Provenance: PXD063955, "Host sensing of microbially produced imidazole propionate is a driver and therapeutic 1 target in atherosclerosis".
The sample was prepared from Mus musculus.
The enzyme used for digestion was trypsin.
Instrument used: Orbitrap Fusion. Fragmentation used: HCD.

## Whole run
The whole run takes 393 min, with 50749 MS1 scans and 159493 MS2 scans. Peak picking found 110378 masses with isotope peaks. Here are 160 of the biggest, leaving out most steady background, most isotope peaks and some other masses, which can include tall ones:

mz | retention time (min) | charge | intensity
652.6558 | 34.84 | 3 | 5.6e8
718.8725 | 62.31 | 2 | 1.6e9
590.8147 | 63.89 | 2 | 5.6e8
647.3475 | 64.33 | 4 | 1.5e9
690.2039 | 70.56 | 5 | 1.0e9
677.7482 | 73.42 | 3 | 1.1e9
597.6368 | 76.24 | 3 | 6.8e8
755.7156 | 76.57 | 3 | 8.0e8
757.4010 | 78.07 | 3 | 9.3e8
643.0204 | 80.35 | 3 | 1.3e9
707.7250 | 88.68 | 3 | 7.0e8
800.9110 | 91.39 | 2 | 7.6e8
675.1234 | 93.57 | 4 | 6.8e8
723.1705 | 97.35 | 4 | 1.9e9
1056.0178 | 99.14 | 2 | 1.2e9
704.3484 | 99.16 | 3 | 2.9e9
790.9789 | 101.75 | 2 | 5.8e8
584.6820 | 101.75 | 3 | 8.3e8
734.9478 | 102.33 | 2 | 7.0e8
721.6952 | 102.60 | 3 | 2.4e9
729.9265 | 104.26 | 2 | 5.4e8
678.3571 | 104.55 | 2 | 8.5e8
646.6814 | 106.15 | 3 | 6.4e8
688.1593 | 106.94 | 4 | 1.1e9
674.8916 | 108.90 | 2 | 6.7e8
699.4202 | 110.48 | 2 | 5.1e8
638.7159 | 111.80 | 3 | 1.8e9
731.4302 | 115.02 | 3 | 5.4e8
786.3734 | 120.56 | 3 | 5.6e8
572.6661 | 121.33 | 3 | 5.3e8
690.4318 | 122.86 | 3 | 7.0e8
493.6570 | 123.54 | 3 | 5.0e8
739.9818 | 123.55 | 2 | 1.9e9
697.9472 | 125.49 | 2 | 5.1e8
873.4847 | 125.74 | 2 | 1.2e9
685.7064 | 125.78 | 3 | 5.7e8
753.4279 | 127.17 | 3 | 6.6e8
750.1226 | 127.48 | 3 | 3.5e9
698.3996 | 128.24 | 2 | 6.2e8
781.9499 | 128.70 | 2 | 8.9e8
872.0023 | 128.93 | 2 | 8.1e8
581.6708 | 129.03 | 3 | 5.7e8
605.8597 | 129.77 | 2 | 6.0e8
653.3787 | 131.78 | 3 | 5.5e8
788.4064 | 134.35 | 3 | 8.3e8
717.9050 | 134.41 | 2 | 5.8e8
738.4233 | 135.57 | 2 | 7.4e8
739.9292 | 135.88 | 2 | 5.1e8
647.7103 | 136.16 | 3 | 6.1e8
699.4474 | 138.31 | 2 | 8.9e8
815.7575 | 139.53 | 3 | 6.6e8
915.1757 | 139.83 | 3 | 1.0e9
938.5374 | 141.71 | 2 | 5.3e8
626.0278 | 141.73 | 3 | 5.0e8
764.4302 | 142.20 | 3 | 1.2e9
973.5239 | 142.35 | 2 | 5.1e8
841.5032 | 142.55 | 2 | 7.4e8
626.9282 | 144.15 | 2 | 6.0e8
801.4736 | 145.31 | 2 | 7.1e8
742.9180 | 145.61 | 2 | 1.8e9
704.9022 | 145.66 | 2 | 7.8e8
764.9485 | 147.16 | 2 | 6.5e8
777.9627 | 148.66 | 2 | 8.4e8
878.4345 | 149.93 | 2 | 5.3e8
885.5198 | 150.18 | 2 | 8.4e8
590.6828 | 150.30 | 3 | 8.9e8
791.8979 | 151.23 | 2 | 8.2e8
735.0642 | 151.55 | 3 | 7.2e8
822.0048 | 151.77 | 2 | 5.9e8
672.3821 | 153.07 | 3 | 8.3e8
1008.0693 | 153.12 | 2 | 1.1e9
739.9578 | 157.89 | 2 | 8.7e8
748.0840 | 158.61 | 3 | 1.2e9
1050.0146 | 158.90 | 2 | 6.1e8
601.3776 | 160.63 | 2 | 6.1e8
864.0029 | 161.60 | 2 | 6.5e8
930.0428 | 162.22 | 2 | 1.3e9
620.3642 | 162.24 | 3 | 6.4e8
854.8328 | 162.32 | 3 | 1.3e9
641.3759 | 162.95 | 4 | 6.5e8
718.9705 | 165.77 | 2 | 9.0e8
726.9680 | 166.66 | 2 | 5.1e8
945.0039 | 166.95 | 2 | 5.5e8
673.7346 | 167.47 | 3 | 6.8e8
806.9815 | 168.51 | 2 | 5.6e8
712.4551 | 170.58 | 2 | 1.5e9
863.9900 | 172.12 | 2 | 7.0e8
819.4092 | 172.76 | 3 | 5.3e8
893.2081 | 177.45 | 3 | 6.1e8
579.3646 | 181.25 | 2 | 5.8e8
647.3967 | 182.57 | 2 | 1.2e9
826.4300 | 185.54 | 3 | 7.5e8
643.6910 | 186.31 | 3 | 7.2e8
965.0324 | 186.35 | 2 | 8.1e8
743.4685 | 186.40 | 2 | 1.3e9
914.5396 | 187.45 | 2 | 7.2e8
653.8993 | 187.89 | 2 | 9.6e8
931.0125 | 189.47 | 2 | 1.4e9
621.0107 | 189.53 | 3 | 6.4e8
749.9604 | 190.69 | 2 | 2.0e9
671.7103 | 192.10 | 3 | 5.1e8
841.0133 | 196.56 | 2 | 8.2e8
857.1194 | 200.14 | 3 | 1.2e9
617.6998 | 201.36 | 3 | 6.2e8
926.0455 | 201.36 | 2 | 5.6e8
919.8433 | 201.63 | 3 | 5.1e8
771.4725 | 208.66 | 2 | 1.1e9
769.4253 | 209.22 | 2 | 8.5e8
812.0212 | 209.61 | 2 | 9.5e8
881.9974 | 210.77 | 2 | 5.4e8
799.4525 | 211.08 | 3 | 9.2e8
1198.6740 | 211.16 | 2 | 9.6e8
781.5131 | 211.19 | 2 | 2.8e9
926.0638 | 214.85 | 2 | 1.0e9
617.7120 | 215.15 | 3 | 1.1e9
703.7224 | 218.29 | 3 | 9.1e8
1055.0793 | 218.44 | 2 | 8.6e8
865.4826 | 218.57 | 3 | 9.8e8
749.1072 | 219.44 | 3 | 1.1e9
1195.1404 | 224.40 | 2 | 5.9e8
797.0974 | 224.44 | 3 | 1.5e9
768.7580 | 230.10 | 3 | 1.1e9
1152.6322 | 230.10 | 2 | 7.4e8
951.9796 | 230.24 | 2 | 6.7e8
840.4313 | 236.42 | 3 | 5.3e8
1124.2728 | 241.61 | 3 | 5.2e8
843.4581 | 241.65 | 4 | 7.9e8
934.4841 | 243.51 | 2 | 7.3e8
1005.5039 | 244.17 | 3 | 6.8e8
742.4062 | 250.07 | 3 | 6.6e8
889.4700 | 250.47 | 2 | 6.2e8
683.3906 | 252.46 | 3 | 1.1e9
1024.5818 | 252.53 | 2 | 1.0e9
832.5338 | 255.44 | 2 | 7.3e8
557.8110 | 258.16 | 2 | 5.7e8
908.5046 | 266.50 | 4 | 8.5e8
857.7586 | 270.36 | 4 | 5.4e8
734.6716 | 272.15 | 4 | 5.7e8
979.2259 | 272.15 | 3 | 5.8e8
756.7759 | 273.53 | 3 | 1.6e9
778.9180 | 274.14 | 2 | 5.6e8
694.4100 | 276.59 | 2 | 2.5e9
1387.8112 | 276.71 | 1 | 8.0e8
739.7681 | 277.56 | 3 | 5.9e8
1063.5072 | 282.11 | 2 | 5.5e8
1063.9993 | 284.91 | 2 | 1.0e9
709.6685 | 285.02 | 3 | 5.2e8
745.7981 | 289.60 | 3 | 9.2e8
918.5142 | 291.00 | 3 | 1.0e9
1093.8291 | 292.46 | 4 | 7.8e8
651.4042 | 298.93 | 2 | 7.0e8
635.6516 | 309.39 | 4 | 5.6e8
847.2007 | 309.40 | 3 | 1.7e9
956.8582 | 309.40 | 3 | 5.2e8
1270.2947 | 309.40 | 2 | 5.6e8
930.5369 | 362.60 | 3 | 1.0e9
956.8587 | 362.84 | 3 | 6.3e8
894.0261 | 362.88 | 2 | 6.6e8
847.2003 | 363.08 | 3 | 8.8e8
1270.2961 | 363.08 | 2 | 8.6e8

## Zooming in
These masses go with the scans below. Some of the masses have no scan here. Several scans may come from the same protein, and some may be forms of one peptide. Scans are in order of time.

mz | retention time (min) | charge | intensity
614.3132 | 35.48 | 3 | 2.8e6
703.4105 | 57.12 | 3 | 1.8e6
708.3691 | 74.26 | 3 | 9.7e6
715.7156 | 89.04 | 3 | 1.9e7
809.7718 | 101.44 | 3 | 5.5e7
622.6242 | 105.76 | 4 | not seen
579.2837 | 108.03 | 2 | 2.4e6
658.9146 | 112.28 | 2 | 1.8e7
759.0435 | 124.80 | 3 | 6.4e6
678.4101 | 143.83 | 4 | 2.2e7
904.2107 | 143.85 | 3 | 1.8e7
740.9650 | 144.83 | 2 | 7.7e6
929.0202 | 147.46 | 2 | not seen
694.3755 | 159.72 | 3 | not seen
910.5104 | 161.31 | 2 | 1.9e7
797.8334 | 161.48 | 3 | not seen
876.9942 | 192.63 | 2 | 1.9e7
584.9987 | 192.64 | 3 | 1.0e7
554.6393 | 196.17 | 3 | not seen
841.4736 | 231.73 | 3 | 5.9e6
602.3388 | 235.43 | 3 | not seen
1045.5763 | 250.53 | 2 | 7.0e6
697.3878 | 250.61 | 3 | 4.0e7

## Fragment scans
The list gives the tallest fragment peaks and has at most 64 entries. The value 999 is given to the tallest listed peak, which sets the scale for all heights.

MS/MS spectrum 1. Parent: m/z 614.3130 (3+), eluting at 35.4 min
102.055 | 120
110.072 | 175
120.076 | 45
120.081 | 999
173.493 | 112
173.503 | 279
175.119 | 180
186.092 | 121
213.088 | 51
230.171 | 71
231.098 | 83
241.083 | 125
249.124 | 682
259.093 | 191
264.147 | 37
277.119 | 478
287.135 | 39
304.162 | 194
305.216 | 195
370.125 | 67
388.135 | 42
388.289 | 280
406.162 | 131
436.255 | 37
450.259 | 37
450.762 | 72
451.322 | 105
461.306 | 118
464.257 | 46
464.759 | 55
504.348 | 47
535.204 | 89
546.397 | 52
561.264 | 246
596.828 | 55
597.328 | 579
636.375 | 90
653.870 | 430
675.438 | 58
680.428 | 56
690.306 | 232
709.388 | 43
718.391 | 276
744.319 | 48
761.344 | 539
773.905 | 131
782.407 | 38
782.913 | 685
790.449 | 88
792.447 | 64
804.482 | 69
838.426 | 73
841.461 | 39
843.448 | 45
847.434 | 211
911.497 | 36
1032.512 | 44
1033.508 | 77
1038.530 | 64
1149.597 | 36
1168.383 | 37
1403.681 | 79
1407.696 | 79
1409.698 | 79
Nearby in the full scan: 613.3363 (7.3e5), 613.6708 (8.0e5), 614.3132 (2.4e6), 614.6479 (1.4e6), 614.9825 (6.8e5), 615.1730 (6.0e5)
Fragment assignments: {"y1": 175.119, "y2": 304.162, "y4": 561.264, "y5": 690.306, "y6": 761.344, "y7 2+": 597.328, "y8 2+": 653.870, "y9 2+": 718.391, "y10 2+": 782.913, "y11 2+": 847.434, "b2": 277.119, "b3": 406.162, "b4": 535.204, "y2-NH3": 287.135, "y6-NH3": 744.319, "y9-H2O 2+": 709.388, "y10-H2O 2+": 773.905, "y11-H2O 2+": 838.426, "a2": 249.124, "int. EE-CO": 231.098, "int. EE-H2O": 241.083, "int. EE": 259.093, "int. EEE-H2O": 370.125, "int. EEE": 388.135, "int. K[TMTpro]A": 504.348, "int. IK[TMTpro]": 546.397, "int. EIK[TMTpro]": 675.438, "int. EEIK[TMTpro]": 804.482, "immonium E": 102.055, "immonium F": 120.081, "cleaved tag": 305.216}
Peptide call: FEEEIK[TMTpro]AEQEER (99%)

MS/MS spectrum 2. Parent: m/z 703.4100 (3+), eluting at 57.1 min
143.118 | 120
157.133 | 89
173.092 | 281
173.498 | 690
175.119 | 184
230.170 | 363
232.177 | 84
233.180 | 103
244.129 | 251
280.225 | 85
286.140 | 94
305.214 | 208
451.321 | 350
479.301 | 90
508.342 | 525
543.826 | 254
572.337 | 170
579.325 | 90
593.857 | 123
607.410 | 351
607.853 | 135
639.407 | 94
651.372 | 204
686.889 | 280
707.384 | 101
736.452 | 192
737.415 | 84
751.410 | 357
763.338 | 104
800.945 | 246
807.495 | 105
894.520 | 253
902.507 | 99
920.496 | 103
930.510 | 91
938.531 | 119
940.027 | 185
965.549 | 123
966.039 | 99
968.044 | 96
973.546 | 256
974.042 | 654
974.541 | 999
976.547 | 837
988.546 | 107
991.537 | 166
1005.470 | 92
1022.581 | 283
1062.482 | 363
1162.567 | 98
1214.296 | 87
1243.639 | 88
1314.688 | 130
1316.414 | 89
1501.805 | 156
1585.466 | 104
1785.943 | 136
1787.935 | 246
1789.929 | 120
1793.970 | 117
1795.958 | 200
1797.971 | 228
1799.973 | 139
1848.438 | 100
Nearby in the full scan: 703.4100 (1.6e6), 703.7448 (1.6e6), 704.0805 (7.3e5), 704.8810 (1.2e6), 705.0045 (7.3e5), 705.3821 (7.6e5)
Fragment assignments: {"y1": 451.321, "y2": 508.342, "y3": 607.410, "y4": 736.452, "y5": 807.495, "y6": 894.520, "y8": 1022.581, "y10": 1314.688, "b3 2+": 479.301, "b4 2+": 543.826, "b5 2+": 572.337, "b6 2+": 607.853, "b7 2+": 651.372, "b8 2+": 686.889, "b9": 1501.805, "b9 2+": 751.410, "b10 2+": 800.945, "int. EVG": 286.140, "cleaved tag": 305.214}
Peptide call: [TMTpro]-GK[TMTpro]YEGASAEVGK[TMTpro] (99%)

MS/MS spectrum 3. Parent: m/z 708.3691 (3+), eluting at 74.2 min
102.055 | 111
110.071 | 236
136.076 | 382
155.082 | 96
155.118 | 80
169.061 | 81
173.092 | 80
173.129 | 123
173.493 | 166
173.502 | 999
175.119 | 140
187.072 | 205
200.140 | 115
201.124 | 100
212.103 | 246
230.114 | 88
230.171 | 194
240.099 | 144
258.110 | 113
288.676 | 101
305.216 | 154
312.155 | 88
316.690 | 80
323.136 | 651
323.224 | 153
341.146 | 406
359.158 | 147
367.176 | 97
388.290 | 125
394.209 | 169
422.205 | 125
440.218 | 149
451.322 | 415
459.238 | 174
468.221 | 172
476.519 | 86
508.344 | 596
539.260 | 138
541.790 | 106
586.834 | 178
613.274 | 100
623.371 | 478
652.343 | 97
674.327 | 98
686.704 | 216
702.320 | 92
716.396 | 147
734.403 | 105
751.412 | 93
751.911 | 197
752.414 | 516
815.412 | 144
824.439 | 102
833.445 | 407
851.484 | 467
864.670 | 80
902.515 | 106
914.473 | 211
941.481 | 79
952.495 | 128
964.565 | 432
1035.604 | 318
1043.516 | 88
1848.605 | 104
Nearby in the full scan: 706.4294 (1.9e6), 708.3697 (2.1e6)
Fragment assignments: {"y1": 451.322, "y2": 508.344, "y3": 623.371, "y4": 752.414, "y5": 851.484, "y6": 964.565, "y7": 1035.604, "y8 2+": 586.834, "y11 2+": 716.396, "y12 2+": 751.911, "y13 2+": 833.445, "b2": 187.072, "b3": 258.110, "b4": 359.158, "y4-H2O": 734.403, "y13-H2O 2+": 824.439, "b2-H2O": 169.061, "b3-H2O": 240.099, "b4-H2O": 341.146, "b5-H2O": 440.218, "a1": 102.055, "a3": 230.114, "int. AT-H2O": 155.082, "int. AT": 173.092, "int. TV-CO": 173.129, "int. TV": 201.124, "int. GTHA": 367.176, "immonium H": 110.071, "immonium Y": 136.076, "cleaved tag": 305.216}
Peptide call: EGATVYATGTHALVEDGK[TMTpro] (99%)

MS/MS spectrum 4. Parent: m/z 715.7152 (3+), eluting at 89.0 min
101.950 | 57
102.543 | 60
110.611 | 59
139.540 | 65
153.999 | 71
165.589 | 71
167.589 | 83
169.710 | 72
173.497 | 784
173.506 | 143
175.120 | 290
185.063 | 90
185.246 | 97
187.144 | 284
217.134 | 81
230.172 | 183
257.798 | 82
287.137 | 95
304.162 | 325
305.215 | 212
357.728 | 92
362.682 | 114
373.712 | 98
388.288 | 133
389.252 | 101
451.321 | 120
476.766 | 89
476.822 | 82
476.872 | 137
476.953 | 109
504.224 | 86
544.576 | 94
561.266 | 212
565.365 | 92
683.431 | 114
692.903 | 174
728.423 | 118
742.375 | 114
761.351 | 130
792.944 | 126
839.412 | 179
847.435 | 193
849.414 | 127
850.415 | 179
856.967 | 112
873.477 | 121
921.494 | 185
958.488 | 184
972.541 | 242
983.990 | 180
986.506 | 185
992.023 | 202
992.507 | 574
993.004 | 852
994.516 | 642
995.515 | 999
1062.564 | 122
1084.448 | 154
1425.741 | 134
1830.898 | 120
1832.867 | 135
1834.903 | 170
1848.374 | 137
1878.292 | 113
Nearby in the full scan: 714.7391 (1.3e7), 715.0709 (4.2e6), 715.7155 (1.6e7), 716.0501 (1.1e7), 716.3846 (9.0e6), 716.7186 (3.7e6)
Compared with scan 1, this peptide measures about 304.21 Da heavier. Recurring here: that scan's y1, y2, y4, y6 and y11 2+. Moved by the same mass: that scan's b4 to 839.412.
Fragment assignments: {"y1": 175.120, "y2": 304.162, "y4": 561.266, "y6": 761.351, "y11 2+": 847.435, "b4": 839.412, "b6 2+": 692.903, "b7 2+": 728.423, "b8 2+": 792.944, "b9 2+": 856.967, "b10 2+": 921.494, "y2-NH3": 287.137, "cleaved tag": 305.215}
Peptide call: [TMTpro]-FEEEIK[TMTpro]AEQEER (99%)

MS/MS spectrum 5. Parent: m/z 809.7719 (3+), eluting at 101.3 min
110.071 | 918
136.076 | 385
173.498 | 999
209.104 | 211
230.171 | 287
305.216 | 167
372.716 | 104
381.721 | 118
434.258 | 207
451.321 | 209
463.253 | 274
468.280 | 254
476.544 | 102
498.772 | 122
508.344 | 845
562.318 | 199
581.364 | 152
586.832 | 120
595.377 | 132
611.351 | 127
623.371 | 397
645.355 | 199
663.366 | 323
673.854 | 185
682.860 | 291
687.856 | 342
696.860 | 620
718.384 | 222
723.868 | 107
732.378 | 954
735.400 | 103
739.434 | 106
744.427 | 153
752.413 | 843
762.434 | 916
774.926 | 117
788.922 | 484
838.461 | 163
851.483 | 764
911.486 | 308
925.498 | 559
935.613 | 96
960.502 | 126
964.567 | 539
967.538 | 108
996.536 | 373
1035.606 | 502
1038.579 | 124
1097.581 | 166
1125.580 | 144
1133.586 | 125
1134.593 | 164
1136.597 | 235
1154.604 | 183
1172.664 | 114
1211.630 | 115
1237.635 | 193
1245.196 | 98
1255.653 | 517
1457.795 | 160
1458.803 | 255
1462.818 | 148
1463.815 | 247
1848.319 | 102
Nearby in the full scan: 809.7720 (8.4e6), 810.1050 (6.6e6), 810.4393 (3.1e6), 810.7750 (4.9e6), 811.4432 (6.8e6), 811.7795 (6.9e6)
Compared with scan 3, this peptide measures about 304.21 Da heavier. Shared peaks include scan 3's y1, y2, y3, y4, y5, y6, y7 and y8 2+. Shifted by that mass: scan 3's b3 to 562.318, b4 to 663.366.
Fragment assignments: {"y1": 451.321, "y2": 508.344, "y3": 623.371, "y4": 752.413, "y5": 851.483, "y6": 964.567, "y7": 1035.606, "y8": 1172.664, "y8 2+": 586.832, "b1": 434.258, "b3": 562.318, "b4": 663.366, "b5": 762.434, "b6": 925.498, "b7": 996.536, "b8": 1097.581, "b9": 1154.604, "b10": 1255.653, "b11 2+": 696.860, "b12 2+": 732.378, "b13 2+": 788.922, "b14 2+": 838.461, "b4-H2O": 645.355, "b5-H2O": 744.427, "b9-H2O": 1136.597, "b10-H2O": 1237.635, "b11-H2O 2+": 687.856, "int. HA": 209.104, "immonium H": 110.071, "immonium Y": 136.076, "cleaved tag": 305.216}
Peptide call: [TMTpro]-EGATVYATGTHALVEDGK[TMTpro] (99%)

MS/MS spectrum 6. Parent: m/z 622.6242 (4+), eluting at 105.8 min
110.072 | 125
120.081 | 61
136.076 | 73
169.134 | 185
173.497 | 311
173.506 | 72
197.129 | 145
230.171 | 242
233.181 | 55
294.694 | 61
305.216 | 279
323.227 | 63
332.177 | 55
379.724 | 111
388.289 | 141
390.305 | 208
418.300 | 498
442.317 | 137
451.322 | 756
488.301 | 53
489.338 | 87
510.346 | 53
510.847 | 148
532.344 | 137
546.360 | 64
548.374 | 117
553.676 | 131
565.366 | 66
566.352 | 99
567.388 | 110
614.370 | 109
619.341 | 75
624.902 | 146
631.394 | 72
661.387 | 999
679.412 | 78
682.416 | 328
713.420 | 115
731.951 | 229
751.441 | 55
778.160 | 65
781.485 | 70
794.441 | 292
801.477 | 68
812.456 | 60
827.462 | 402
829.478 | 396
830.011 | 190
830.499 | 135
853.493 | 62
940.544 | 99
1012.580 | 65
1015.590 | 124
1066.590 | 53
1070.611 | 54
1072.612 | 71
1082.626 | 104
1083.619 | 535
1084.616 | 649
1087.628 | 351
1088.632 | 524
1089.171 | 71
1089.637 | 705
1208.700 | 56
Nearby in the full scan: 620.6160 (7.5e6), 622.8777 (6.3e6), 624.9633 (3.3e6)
Fragment assignments: {"y1": 451.322, "y2 2+": 442.317, "y3 2+": 510.847, "y4 2+": 567.388, "y5 2+": 624.902, "y6 2+": 682.416, "y7 2+": 731.951, "y7 3+": 488.301, "y8 2+": 781.485, "y9 2+": 830.011, "y9 3+": 553.676, "b1": 418.300, "b2": 489.338, "b3": 546.360, "b4": 661.387, "b6": 829.478, "a1": 390.305, "immonium H": 110.072, "cleaved tag": 305.216}
Peptide call: [TMTpro]-LAGDPAPVVN[Deamidated]DIHK[TMTpro]K[TMTpro] (99%)

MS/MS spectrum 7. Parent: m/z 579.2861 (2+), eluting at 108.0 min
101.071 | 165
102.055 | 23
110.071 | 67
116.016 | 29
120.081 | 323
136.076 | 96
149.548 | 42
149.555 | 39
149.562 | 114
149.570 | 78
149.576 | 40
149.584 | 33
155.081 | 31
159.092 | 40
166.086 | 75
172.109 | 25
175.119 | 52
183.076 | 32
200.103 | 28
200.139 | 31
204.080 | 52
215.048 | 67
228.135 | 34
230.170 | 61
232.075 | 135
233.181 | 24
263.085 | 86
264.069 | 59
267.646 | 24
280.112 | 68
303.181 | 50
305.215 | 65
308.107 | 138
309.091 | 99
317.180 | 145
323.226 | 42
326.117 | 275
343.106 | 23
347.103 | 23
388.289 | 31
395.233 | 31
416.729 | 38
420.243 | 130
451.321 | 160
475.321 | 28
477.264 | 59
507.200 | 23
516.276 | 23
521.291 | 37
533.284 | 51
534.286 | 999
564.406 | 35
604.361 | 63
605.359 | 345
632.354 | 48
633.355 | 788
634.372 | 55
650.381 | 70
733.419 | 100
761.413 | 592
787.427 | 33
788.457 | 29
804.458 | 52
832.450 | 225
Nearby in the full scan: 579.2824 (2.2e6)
Fragment assignments: {"y1": 166.086, "y2": 326.117, "b1": 420.243, "b2": 477.264, "b3": 534.286, "b4": 633.355, "b5": 761.413, "b6": 832.450, "y2-H2O": 308.107, "y4-H2O": 507.200, "b3-H2O": 516.276, "a4": 605.359, "a5": 733.419, "a6": 804.458, "int. QA-CO": 172.109, "int. QA": 200.103, "int. VQ-CO": 200.139, "int. AC[Carbamidomethyl]-CO": 204.080, "int. VQ": 228.135, "int. AC[Carbamidomethyl]": 232.075, "immonium Q": 101.071, "immonium F": 120.081, "cleaved tag": 305.215}
Peptide call: [TMTpro]-DGGVQAC[Carbamidomethyl]F (90%)

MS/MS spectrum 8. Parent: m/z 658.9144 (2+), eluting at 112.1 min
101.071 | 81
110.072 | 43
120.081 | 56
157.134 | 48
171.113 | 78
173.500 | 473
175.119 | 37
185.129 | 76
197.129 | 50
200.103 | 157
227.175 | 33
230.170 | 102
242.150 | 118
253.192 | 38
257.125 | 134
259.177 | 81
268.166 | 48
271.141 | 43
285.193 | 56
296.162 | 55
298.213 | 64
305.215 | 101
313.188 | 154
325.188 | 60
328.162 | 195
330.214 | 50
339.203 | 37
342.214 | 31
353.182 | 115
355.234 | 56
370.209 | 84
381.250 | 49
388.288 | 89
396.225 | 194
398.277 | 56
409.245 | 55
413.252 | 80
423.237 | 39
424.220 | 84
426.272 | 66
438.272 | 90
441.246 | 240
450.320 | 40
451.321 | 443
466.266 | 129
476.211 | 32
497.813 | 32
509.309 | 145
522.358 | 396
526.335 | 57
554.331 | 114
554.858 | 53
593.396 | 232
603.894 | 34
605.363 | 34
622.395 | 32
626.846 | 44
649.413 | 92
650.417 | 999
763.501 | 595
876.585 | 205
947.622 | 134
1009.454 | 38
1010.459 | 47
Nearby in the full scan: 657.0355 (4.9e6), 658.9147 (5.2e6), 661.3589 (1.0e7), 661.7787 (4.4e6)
Fragment assignments: {"y1": 451.321, "y2": 522.358, "y3": 593.396, "y4": 650.417, "y5": 763.501, "y6": 876.585, "y7": 947.622, "b2": 171.113, "b3": 242.150, "b4": 370.209, "b5": 441.246, "b6": 554.331, "b4-NH3": 353.182, "b5-H2O": 423.237, "b5-NH3": 424.220, "a4": 342.214, "a5": 413.252, "a6": 526.335, "int. AL-CO": 157.134, "int. AL": 185.129, "int. AQ": 200.103, "int. LL": 227.175, "int. GAQ": 257.125, "int. AQA": 271.141, "int. ALL": 298.213, "int. QAL": 313.188, "int. GAQA": 328.162, "int. ALLG": 355.234, "int. QALL": 426.272, "immonium Q": 101.071, "cleaved tag": 305.215}
Peptide call: LGAQALLGAAK[TMTpro] (99%)

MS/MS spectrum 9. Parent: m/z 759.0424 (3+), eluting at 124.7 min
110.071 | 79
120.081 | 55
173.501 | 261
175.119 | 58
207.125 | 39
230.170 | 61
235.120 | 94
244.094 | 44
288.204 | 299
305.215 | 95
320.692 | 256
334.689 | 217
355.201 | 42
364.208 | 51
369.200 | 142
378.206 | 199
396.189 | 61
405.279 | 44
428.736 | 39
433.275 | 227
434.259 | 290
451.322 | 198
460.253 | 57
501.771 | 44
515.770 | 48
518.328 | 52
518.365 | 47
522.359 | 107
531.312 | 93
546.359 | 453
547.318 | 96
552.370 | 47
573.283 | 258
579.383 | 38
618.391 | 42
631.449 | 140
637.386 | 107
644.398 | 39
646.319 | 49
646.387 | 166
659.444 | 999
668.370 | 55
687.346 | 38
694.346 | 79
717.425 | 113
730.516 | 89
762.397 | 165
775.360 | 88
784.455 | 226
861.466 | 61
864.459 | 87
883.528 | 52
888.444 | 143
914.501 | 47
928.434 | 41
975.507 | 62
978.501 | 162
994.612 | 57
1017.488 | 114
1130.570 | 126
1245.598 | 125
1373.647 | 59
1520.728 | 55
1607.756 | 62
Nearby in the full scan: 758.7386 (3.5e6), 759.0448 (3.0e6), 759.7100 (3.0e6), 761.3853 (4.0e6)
Fragment assignments: {"y1": 175.119, "y2": 288.204, "y5": 646.319, "y6": 775.360, "y7": 888.444, "y8": 1017.488, "y9": 1130.570, "y10": 1245.598, "y11": 1373.647, "y12": 1520.728, "y13": 1607.756, "b1": 434.259, "b2": 531.312, "b3": 668.370, "b3 2+": 334.689, "b4 2+": 378.206, "b6 2+": 515.770, "b7 2+": 573.283, "b9 2+": 694.346, "b4-H2O 2+": 369.200, "b13-NH3 2+": 928.434, "immonium H": 110.071, "immonium F": 120.081, "cleaved tag": 305.215}
Peptide call: [TMTpro]-EPHSFQDLEIENEDLR (99%)

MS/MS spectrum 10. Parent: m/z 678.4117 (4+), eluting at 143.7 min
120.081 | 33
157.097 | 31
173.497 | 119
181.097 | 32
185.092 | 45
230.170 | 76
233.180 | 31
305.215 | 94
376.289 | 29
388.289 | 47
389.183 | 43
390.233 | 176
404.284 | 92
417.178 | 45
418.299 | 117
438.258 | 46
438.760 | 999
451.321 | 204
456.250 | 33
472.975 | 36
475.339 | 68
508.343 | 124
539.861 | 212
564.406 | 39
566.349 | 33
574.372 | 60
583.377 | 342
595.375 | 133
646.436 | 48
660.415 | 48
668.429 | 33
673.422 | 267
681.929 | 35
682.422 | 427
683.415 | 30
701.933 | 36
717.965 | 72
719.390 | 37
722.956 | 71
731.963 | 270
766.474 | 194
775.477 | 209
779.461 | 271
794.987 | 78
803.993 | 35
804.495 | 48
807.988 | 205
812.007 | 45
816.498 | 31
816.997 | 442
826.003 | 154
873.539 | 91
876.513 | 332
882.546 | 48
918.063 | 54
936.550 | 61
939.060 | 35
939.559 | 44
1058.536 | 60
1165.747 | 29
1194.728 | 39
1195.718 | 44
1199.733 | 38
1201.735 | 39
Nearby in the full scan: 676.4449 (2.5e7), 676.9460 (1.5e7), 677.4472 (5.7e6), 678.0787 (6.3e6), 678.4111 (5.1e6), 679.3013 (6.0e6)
Fragment assignments: {"y1": 451.321, "y2": 508.343, "y3": 595.375, "y5": 779.461, "y5 2+": 390.233, "y6": 876.513, "y6 2+": 438.760, "b1": 404.284, "b3 2+": 475.339, "b4 2+": 539.861, "b5": 1165.747, "b5 2+": 583.377, "b7 2+": 682.422, "b8 2+": 731.963, "b9 2+": 775.477, "b10 2+": 826.003, "b11 2+": 882.546, "b12 2+": 918.063, "b5-H2O 2+": 574.372, "b7-H2O 2+": 673.422, "b8-H2O 2+": 722.956, "b9-H2O 2+": 766.474, "b10-H2O 2+": 816.997, "b11-H2O 2+": 873.539, "a1": 376.289, "int. SP-CO": 157.097, "int. SP": 185.092, "cleaved tag": 305.215}
Peptide call: [TMTpro]-VK[TMTpro]LESPTVSTLAPPSSGK[TMTpro] (99%)

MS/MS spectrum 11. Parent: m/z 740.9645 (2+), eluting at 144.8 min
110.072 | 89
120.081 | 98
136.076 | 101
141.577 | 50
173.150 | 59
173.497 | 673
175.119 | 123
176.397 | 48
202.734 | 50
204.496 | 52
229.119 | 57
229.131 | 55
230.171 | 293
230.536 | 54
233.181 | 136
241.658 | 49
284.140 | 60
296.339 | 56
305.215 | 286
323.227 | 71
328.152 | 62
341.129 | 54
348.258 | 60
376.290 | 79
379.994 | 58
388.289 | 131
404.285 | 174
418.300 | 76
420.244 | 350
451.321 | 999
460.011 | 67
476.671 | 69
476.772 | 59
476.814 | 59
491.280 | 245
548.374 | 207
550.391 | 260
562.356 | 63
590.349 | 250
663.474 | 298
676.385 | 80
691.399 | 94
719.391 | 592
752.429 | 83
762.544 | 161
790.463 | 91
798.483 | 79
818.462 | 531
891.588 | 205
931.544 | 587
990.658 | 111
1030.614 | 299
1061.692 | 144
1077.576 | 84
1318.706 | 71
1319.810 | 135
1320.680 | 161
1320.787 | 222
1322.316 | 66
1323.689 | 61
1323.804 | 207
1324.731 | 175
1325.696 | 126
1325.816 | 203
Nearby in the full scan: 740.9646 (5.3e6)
Fragment assignments: {"y1": 451.321, "y2": 550.391, "y3": 663.474, "y4": 762.544, "y5": 891.588, "y6": 990.658, "y7": 1061.692, "b1": 420.244, "b2": 491.280, "b3": 590.349, "b4": 719.391, "b5": 818.462, "b6": 931.544, "b7": 1030.614, "a3": 562.356, "a4": 691.399, "a5": 790.463, "int. VE": 229.119, "cleaved tag": 305.215}
Peptide call: [TMTpro]-DAVEVLVK[TMTpro] (99%)

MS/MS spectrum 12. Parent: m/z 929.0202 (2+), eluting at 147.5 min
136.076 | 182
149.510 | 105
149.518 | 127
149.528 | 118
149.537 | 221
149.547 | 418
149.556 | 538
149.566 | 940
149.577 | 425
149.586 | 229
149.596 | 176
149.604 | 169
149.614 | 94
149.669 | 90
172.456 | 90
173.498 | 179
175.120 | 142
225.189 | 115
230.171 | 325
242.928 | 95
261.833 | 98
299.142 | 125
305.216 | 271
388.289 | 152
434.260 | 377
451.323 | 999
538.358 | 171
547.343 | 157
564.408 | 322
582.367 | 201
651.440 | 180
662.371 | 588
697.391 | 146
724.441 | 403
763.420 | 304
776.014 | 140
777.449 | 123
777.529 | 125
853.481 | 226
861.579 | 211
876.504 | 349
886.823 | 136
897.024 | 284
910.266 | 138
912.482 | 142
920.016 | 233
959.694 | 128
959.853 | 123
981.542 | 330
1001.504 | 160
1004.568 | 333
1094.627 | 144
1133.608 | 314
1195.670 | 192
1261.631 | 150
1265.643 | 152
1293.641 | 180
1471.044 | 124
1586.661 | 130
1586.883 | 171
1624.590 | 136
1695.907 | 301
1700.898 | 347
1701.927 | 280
Fragment assignments: {"y1": 451.323, "y2": 564.408, "y3": 724.441, "y4": 853.481, "y5": 981.542, "y6": 1094.627, "y7": 1195.670, "b1": 434.260, "b2": 547.343, "b3": 662.371, "b4": 763.420, "b5": 876.504, "b6": 1004.568, "b7": 1133.608, "b8": 1293.641, "a8": 1265.643, "prec-H2O 2+": 920.016, "cleaved tag": 305.216}
Peptide call: [TMTpro]-ELDTIQEC[Carbamidomethyl]IK[TMTpro] (99%)

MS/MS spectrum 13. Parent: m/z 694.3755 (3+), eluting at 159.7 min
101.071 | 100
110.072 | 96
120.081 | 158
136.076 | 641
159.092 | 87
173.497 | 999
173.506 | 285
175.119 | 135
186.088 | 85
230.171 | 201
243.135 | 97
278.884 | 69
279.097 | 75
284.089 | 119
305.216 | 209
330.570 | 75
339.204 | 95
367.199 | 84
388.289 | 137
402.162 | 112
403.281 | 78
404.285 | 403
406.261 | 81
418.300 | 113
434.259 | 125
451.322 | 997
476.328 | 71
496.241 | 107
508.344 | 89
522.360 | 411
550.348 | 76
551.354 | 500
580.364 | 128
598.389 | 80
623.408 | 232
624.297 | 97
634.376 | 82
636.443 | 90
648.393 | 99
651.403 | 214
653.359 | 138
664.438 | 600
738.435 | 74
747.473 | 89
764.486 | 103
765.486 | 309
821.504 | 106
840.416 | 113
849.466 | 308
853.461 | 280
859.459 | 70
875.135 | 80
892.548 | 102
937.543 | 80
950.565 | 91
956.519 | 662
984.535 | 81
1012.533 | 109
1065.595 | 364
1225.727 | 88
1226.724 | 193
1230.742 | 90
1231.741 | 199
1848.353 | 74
Fragment assignments: {"y1": 175.119, "y7": 859.459, "y8": 956.519, "b1": 418.300, "b3": 634.376, "b5": 849.466, "b6": 1012.533, "a6": 984.535, "immonium Q": 101.071, "immonium Y": 136.076, "cleaved tag": 305.216}
Peptide call: [TMTpro]-ISQ[Deamidated]TNYIPTQQDVLR (55%) / [TMTpro]-ISQTN[Deamidated]YIPTQQDVLR (5%)
The fragments leave the site open.

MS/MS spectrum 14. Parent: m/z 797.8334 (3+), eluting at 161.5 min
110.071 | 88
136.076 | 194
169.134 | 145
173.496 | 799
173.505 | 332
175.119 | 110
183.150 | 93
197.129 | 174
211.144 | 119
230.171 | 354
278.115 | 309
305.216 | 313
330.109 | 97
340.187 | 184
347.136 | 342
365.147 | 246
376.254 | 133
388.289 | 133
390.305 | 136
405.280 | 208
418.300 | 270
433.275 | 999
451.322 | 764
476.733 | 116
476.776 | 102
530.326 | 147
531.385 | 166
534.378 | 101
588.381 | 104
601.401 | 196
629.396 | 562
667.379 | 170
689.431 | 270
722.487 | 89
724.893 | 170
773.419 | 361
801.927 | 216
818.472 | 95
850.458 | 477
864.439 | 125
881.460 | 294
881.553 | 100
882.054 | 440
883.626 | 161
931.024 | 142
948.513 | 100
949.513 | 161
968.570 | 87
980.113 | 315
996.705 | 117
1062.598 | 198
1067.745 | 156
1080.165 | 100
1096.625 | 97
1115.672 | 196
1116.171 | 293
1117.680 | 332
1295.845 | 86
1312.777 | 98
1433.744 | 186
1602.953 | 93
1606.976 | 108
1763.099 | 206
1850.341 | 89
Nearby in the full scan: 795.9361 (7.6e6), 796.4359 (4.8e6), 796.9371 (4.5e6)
Fragment assignments: {"y1": 451.322, "y2": 883.626, "y3": 996.705, "y4": 1067.745, "y4 2+": 534.378, "y6": 1295.845, "y10": 1763.099, "y10 2+": 882.054, "y12 2+": 980.113, "b1": 433.275, "b2": 530.326, "b3": 629.396, "b6": 968.570, "b7": 1096.625, "a1": 405.280, "a3": 601.401, "int. PLE": 340.187, "cleaved tag": 305.216}
Peptide call: [TMTpro]-QPVPLEQVEALK[TMTpro]K[TMTpro] (99%)

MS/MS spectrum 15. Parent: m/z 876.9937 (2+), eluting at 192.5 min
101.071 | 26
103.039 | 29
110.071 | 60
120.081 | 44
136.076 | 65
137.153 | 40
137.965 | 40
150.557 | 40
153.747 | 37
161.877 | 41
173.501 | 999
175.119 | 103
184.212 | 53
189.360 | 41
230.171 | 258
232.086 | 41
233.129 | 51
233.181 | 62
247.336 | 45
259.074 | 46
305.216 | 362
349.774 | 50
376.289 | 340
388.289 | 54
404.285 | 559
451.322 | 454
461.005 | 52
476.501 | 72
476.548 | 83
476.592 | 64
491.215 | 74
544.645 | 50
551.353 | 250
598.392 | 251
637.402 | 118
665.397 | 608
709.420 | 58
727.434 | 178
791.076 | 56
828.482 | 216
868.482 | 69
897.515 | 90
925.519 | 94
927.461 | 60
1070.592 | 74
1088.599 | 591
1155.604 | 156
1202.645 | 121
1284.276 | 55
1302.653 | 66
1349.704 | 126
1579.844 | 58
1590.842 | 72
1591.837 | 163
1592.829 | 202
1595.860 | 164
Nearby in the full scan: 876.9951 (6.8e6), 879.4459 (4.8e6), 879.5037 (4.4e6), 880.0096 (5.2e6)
Fragment assignments: {"y1": 451.322, "y2": 598.392, "y3": 727.434, "y4": 828.482, "y6": 1088.599, "y7": 1202.645, "y8": 1349.704, "b1": 404.285, "b2": 551.353, "b3": 665.397, "b5": 925.519, "b7": 1155.604, "y3-H2O": 709.420, "y6-H2O": 1070.592, "a1": 376.289, "a3": 637.402, "a5": 897.515, "prec-NH3 2+": 868.482, "int. PYTE": 491.215, "immonium F": 120.081, "immonium Y": 136.076, "cleaved tag": 305.216}
Peptide call: [TMTpro]-VFNPYTEFK[TMTpro] (99%)

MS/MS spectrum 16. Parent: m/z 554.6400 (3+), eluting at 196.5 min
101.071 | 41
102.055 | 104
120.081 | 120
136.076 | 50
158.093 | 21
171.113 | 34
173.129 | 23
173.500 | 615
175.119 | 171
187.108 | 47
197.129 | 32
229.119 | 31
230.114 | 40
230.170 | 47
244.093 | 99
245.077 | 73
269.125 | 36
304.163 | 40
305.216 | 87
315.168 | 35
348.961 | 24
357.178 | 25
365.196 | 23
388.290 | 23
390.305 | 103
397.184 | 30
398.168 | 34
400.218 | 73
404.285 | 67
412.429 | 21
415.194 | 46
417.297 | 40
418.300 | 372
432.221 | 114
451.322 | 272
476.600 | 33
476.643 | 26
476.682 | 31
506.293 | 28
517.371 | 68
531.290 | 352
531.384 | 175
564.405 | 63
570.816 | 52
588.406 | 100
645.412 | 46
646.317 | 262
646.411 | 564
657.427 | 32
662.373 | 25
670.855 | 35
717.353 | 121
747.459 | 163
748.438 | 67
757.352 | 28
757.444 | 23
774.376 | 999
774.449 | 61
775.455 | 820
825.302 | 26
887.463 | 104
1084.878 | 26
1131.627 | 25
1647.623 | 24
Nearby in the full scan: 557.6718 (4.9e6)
Fragment assignments: {"y1": 175.119, "y2": 304.163, "y3": 432.221, "y4": 531.290, "y5": 646.317, "y6": 717.353, "y7": 774.376, "y8": 887.463, "b1": 418.300, "b2": 531.384, "b3": 646.411, "b4": 775.455, "b8": 1131.627, "y1-NH3": 158.093, "y3-NH3": 415.194, "y7-NH3": 757.352, "b4-H2O": 757.444, "a1": 390.305, "a4": 747.459, "int. IG": 171.113, "int. LD": 229.119, "int. GAD": 244.093, "int. DE": 245.077, "int. VQE": 357.178, "immonium Q": 101.071, "immonium E": 102.055, "cleaved tag": 305.216}
Peptide call: [TMTpro]-ILDEIGADVQER (99%)

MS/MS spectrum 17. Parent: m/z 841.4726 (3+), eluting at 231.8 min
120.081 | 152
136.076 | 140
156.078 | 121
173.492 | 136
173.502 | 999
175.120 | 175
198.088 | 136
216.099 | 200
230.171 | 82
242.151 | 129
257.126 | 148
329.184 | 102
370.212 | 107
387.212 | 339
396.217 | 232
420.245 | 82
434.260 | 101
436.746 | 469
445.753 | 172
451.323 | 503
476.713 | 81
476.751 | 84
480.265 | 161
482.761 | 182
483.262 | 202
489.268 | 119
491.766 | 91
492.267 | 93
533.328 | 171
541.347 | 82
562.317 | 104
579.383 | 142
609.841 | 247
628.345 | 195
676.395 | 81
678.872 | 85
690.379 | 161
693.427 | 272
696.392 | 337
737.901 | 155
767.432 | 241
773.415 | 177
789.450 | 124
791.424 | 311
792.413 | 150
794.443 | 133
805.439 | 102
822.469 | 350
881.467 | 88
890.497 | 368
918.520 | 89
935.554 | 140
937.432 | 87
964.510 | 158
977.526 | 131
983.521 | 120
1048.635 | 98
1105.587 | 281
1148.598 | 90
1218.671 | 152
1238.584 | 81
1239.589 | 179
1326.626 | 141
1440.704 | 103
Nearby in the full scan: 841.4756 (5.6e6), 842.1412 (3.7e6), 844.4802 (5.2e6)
Fragment assignments: {"y1": 451.323, "y2": 579.383, "y3": 693.427, "y4": 822.469, "y5": 935.554, "y6": 1048.635, "b1": 434.260, "b2": 562.317, "b3": 690.379, "b4": 791.424, "b5": 890.497, "b6": 977.526, "b7": 1105.587, "b8": 1218.671, "y3-NH3": 676.395, "y4-NH3": 805.439, "y5-NH3": 918.520, "b4-H2O": 773.415, "int. QTV": 329.184, "int. QLQ": 370.212}
Peptide call: [TMTpro]-EQQTVSQLQQLLENQK[TMTpro] (99%)
Probable second peptide in the scan: [TMTpro]-DLYANTVLSGGTTMYPGIADR, charge 3, m/z 840.43; its peaks: y1 175.120, b2 533.328, y6 628.345, b3 696.392, b4 767.432, y12 1238.584

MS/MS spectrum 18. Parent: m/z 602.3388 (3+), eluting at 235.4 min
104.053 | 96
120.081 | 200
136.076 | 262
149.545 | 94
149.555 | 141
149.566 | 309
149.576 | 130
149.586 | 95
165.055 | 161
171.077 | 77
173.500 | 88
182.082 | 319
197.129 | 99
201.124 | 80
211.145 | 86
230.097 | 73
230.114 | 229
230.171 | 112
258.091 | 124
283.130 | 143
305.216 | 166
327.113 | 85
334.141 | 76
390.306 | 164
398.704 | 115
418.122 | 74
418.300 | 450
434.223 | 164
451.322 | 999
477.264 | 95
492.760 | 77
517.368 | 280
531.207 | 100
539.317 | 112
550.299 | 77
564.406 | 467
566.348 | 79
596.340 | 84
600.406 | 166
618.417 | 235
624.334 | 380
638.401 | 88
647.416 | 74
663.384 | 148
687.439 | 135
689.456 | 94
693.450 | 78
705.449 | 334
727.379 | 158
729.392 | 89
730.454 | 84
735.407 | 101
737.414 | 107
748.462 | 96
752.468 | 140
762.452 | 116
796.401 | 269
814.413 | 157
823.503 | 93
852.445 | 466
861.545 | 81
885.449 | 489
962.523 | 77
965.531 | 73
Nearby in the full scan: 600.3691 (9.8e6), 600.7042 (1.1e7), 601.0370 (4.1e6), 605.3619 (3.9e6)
Fragment assignments: {"y1": 451.322, "y2": 564.406, "y3": 693.450, "b2": 477.264, "b3": 624.334, "b4": 737.414, "b5": 852.445, "b6": 965.531, "prec-H2O 3+": 596.340, "immonium M": 104.053, "immonium F": 120.081, "cleaved tag": 305.216}
Peptide call: [TMTpro]-DGFIDLM[Oxidation]ELK[TMTpro] (99%)
Probable second peptide in the scan: [TMTpro]-FSMGSAVAGMLK[TMTpro], charge 3, m/z 603.01; its peaks: b2 539.317, b4 727.379, y4 752.468, b5 814.413, y5 823.503, b6 885.449

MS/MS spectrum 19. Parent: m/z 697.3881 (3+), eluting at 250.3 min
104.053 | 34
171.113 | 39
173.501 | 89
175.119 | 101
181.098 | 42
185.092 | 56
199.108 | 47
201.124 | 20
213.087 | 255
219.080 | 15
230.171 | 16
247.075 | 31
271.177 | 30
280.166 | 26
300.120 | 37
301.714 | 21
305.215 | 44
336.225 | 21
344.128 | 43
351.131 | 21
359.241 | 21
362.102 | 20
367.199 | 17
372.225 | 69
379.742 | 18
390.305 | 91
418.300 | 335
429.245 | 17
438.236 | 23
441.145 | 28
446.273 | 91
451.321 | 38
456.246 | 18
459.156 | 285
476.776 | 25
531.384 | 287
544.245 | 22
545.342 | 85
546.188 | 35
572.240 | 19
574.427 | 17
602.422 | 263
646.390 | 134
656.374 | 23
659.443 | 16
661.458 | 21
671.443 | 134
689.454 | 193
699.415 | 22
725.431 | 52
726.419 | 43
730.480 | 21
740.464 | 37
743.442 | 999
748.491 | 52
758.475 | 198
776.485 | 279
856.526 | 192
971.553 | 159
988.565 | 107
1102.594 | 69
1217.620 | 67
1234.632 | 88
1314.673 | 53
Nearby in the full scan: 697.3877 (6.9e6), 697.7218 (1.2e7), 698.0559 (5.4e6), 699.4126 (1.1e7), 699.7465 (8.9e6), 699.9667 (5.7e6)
Fragment assignments: {"y1": 175.119, "y3": 359.241, "y4": 446.273, "y5": 545.342, "y6": 646.390, "y7": 743.442, "y7 2+": 372.225, "y8": 856.526, "y9": 971.553, "y10": 1102.594, "y11": 1217.620, "y12": 1314.673, "b1": 418.300, "b2": 531.384, "b3": 602.422, "b4": 689.454, "b5": 776.485, "b7": 988.565, "b9": 1234.632, "y2-NH3": 271.177, "y4-NH3": 429.245, "y7-H2O": 725.431, "y7-NH3": 726.419, "b4-H2O": 671.443, "b5-H2O": 758.475, "a1": 390.305, "a3": 574.427, "a4": 661.458, "a5": 748.491, "int. PT-CO": 171.113, "int. PT-H2O": 181.098, "int. SP": 185.092, "int. PT": 199.108, "int. TV": 201.124, "int. PD": 213.087, "int. DM-CO": 219.080, "int. DM": 247.075, "int. SPD": 300.120, "int. PDM": 344.128, "int. DMD": 362.102, "int. PTVSA": 456.246, "int. PDMD": 459.156, "int. PDMDL": 572.240, "immonium M": 104.053, "cleaved tag": 305.215}
Peptide call: [TMTpro]-IIASSPDMDLPTVSALR (99%)

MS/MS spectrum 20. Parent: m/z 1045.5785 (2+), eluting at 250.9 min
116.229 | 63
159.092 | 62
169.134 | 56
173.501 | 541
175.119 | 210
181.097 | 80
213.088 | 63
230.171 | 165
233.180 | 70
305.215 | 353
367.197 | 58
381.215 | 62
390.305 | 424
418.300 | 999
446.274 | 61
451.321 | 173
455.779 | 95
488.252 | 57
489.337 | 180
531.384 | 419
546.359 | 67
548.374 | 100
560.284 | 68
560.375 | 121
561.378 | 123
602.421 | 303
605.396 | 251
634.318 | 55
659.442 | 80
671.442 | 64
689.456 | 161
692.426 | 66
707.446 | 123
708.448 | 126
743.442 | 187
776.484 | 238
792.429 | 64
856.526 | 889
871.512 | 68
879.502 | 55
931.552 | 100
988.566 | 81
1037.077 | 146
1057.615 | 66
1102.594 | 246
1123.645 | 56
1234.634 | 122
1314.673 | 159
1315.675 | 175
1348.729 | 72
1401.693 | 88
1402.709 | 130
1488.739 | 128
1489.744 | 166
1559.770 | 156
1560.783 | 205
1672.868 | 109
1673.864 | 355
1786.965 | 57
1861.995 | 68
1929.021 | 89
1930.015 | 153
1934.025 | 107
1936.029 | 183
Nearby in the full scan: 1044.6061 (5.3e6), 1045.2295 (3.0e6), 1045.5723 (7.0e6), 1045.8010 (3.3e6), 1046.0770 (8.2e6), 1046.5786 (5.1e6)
The same neutral mass as scan 19, at another charge. The peaks in common include scan 19's b7, b9, y1, y4, y7, y8, y10 and y12.
Fragment assignments: {"y1": 175.119, "y4": 446.274, "y7": 743.442, "y8": 856.526, "y10": 1102.594, "y12": 1314.673, "y14": 1488.739, "y15": 1559.770, "y16": 1672.868, "b1": 418.300, "b2": 531.384, "b3": 602.421, "b4": 689.456, "b5": 776.484, "b7": 988.566, "b9": 1234.634, "b4-H2O": 671.442, "a1": 390.305, "int. PD": 213.088, "cleaved tag": 305.215, "y12 M+1": 1315.675, "y14 M+1": 1489.744, "y15 M+1": 1560.783}
Peptide call: [TMTpro]-IIASSPDMDLPTVSALR (99%)
Probable second peptide in the scan: [TMTpro]-QLLHNFPPDQLTSSGAPFWSGPK[TMTpro], charge 3, m/z 1044.90; its peaks: y1 451.321, b2 546.359, y2 548.374, y3 605.396, b3 659.442, y4 692.426, b6 1057.615

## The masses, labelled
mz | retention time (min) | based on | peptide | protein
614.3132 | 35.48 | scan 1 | FEEEIK[TMTpro]AEQEER | Efhd2
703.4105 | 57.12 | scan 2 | [TMTpro]-GK[TMTpro]YEGASAEVGK[TMTpro] | Uaca
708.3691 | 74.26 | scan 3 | EGATVYATGTHALVEDGK[TMTpro] | Pycr2
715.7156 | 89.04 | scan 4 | [TMTpro]-FEEEIK[TMTpro]AEQEER | Efhd2
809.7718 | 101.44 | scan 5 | [TMTpro]-EGATVYATGTHALVEDGK[TMTpro] | Pycr2
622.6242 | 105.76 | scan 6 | [TMTpro]-LAGDPAPVVN[Deamidated]DIHK[TMTpro]K[TMTpro] | Dag1
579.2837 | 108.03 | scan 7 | [TMTpro]-DGGVQAC[Carbamidomethyl]F | Gnai3 (or a close relative)
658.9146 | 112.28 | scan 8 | LGAQALLGAAK[TMTpro] | Pycr2 (or a close relative)
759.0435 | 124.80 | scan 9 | [TMTpro]-EPHSFQDLEIENEDLR | Uaca
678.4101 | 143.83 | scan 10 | [TMTpro]-VK[TMTpro]LESPTVSTLAPPSSGK[TMTpro] | Pycr2
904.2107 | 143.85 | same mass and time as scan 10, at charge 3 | [TMTpro]-VK[TMTpro]LESPTVSTLAPPSSGK[TMTpro] | Pycr2
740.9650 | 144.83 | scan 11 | [TMTpro]-DAVEVLVK[TMTpro] | Uaca
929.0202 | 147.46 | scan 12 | [TMTpro]-ELDTIQEC[Carbamidomethyl]IK[TMTpro] | Uaca
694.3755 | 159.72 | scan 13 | [TMTpro]-ISQ[Deamidated]TNYIPTQQDVLR (uncertain) | Gnai3, if the peptide is right
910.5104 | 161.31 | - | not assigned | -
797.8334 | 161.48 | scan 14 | [TMTpro]-QPVPLEQVEALK[TMTpro]K[TMTpro] | Uaca
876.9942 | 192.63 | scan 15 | [TMTpro]-VFNPYTEFK[TMTpro] | Efhd2
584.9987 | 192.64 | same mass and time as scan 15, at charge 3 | [TMTpro]-VFNPYTEFK[TMTpro] | Efhd2
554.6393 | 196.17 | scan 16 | [TMTpro]-ILDEIGADVQER | Pycr2
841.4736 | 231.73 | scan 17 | [TMTpro]-EQQTVSQLQQLLENQK[TMTpro] | Uaca
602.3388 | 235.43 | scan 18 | [TMTpro]-DGFIDLM[Oxidation]ELK[TMTpro] | Efhd2 (or a close relative)
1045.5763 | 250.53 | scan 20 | [TMTpro]-IIASSPDMDLPTVSALR | Pycr2
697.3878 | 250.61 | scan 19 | [TMTpro]-IIASSPDMDLPTVSALR | Pycr2

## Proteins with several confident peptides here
- Scans 1, 4, 15 and 18: 3 peptides of EF-hand domain-containing protein D2 (Efhd2, Q9D8Y0). These scans cover residues 79-87, 109-118 and 207-218 of its 240 residues. 1 of the peptides could also come from a close relative.
- Scans 2, 9, 11, 12, 14 and 17: 6 peptides of Uveal autoantigen with coiled-coil domains and ankyrin repeats (Uaca, Q8CGB3). These scans cover residues 216-223, 297-312, 556-567, 975-984, 1112-1124 and 1147-1162 of its 1411 residues.
- Scans 3, 5, 8, 10, 16, 19 and 20: 5 peptides of Pyrroline-5-carboxylate reductase 2 (Pycr2, Q922Q4). These scans cover residues 30-46, 78-89, 130-147, 205-215 and 290-307 of its 320 residues. 1 of the peptides could also come from a close relative.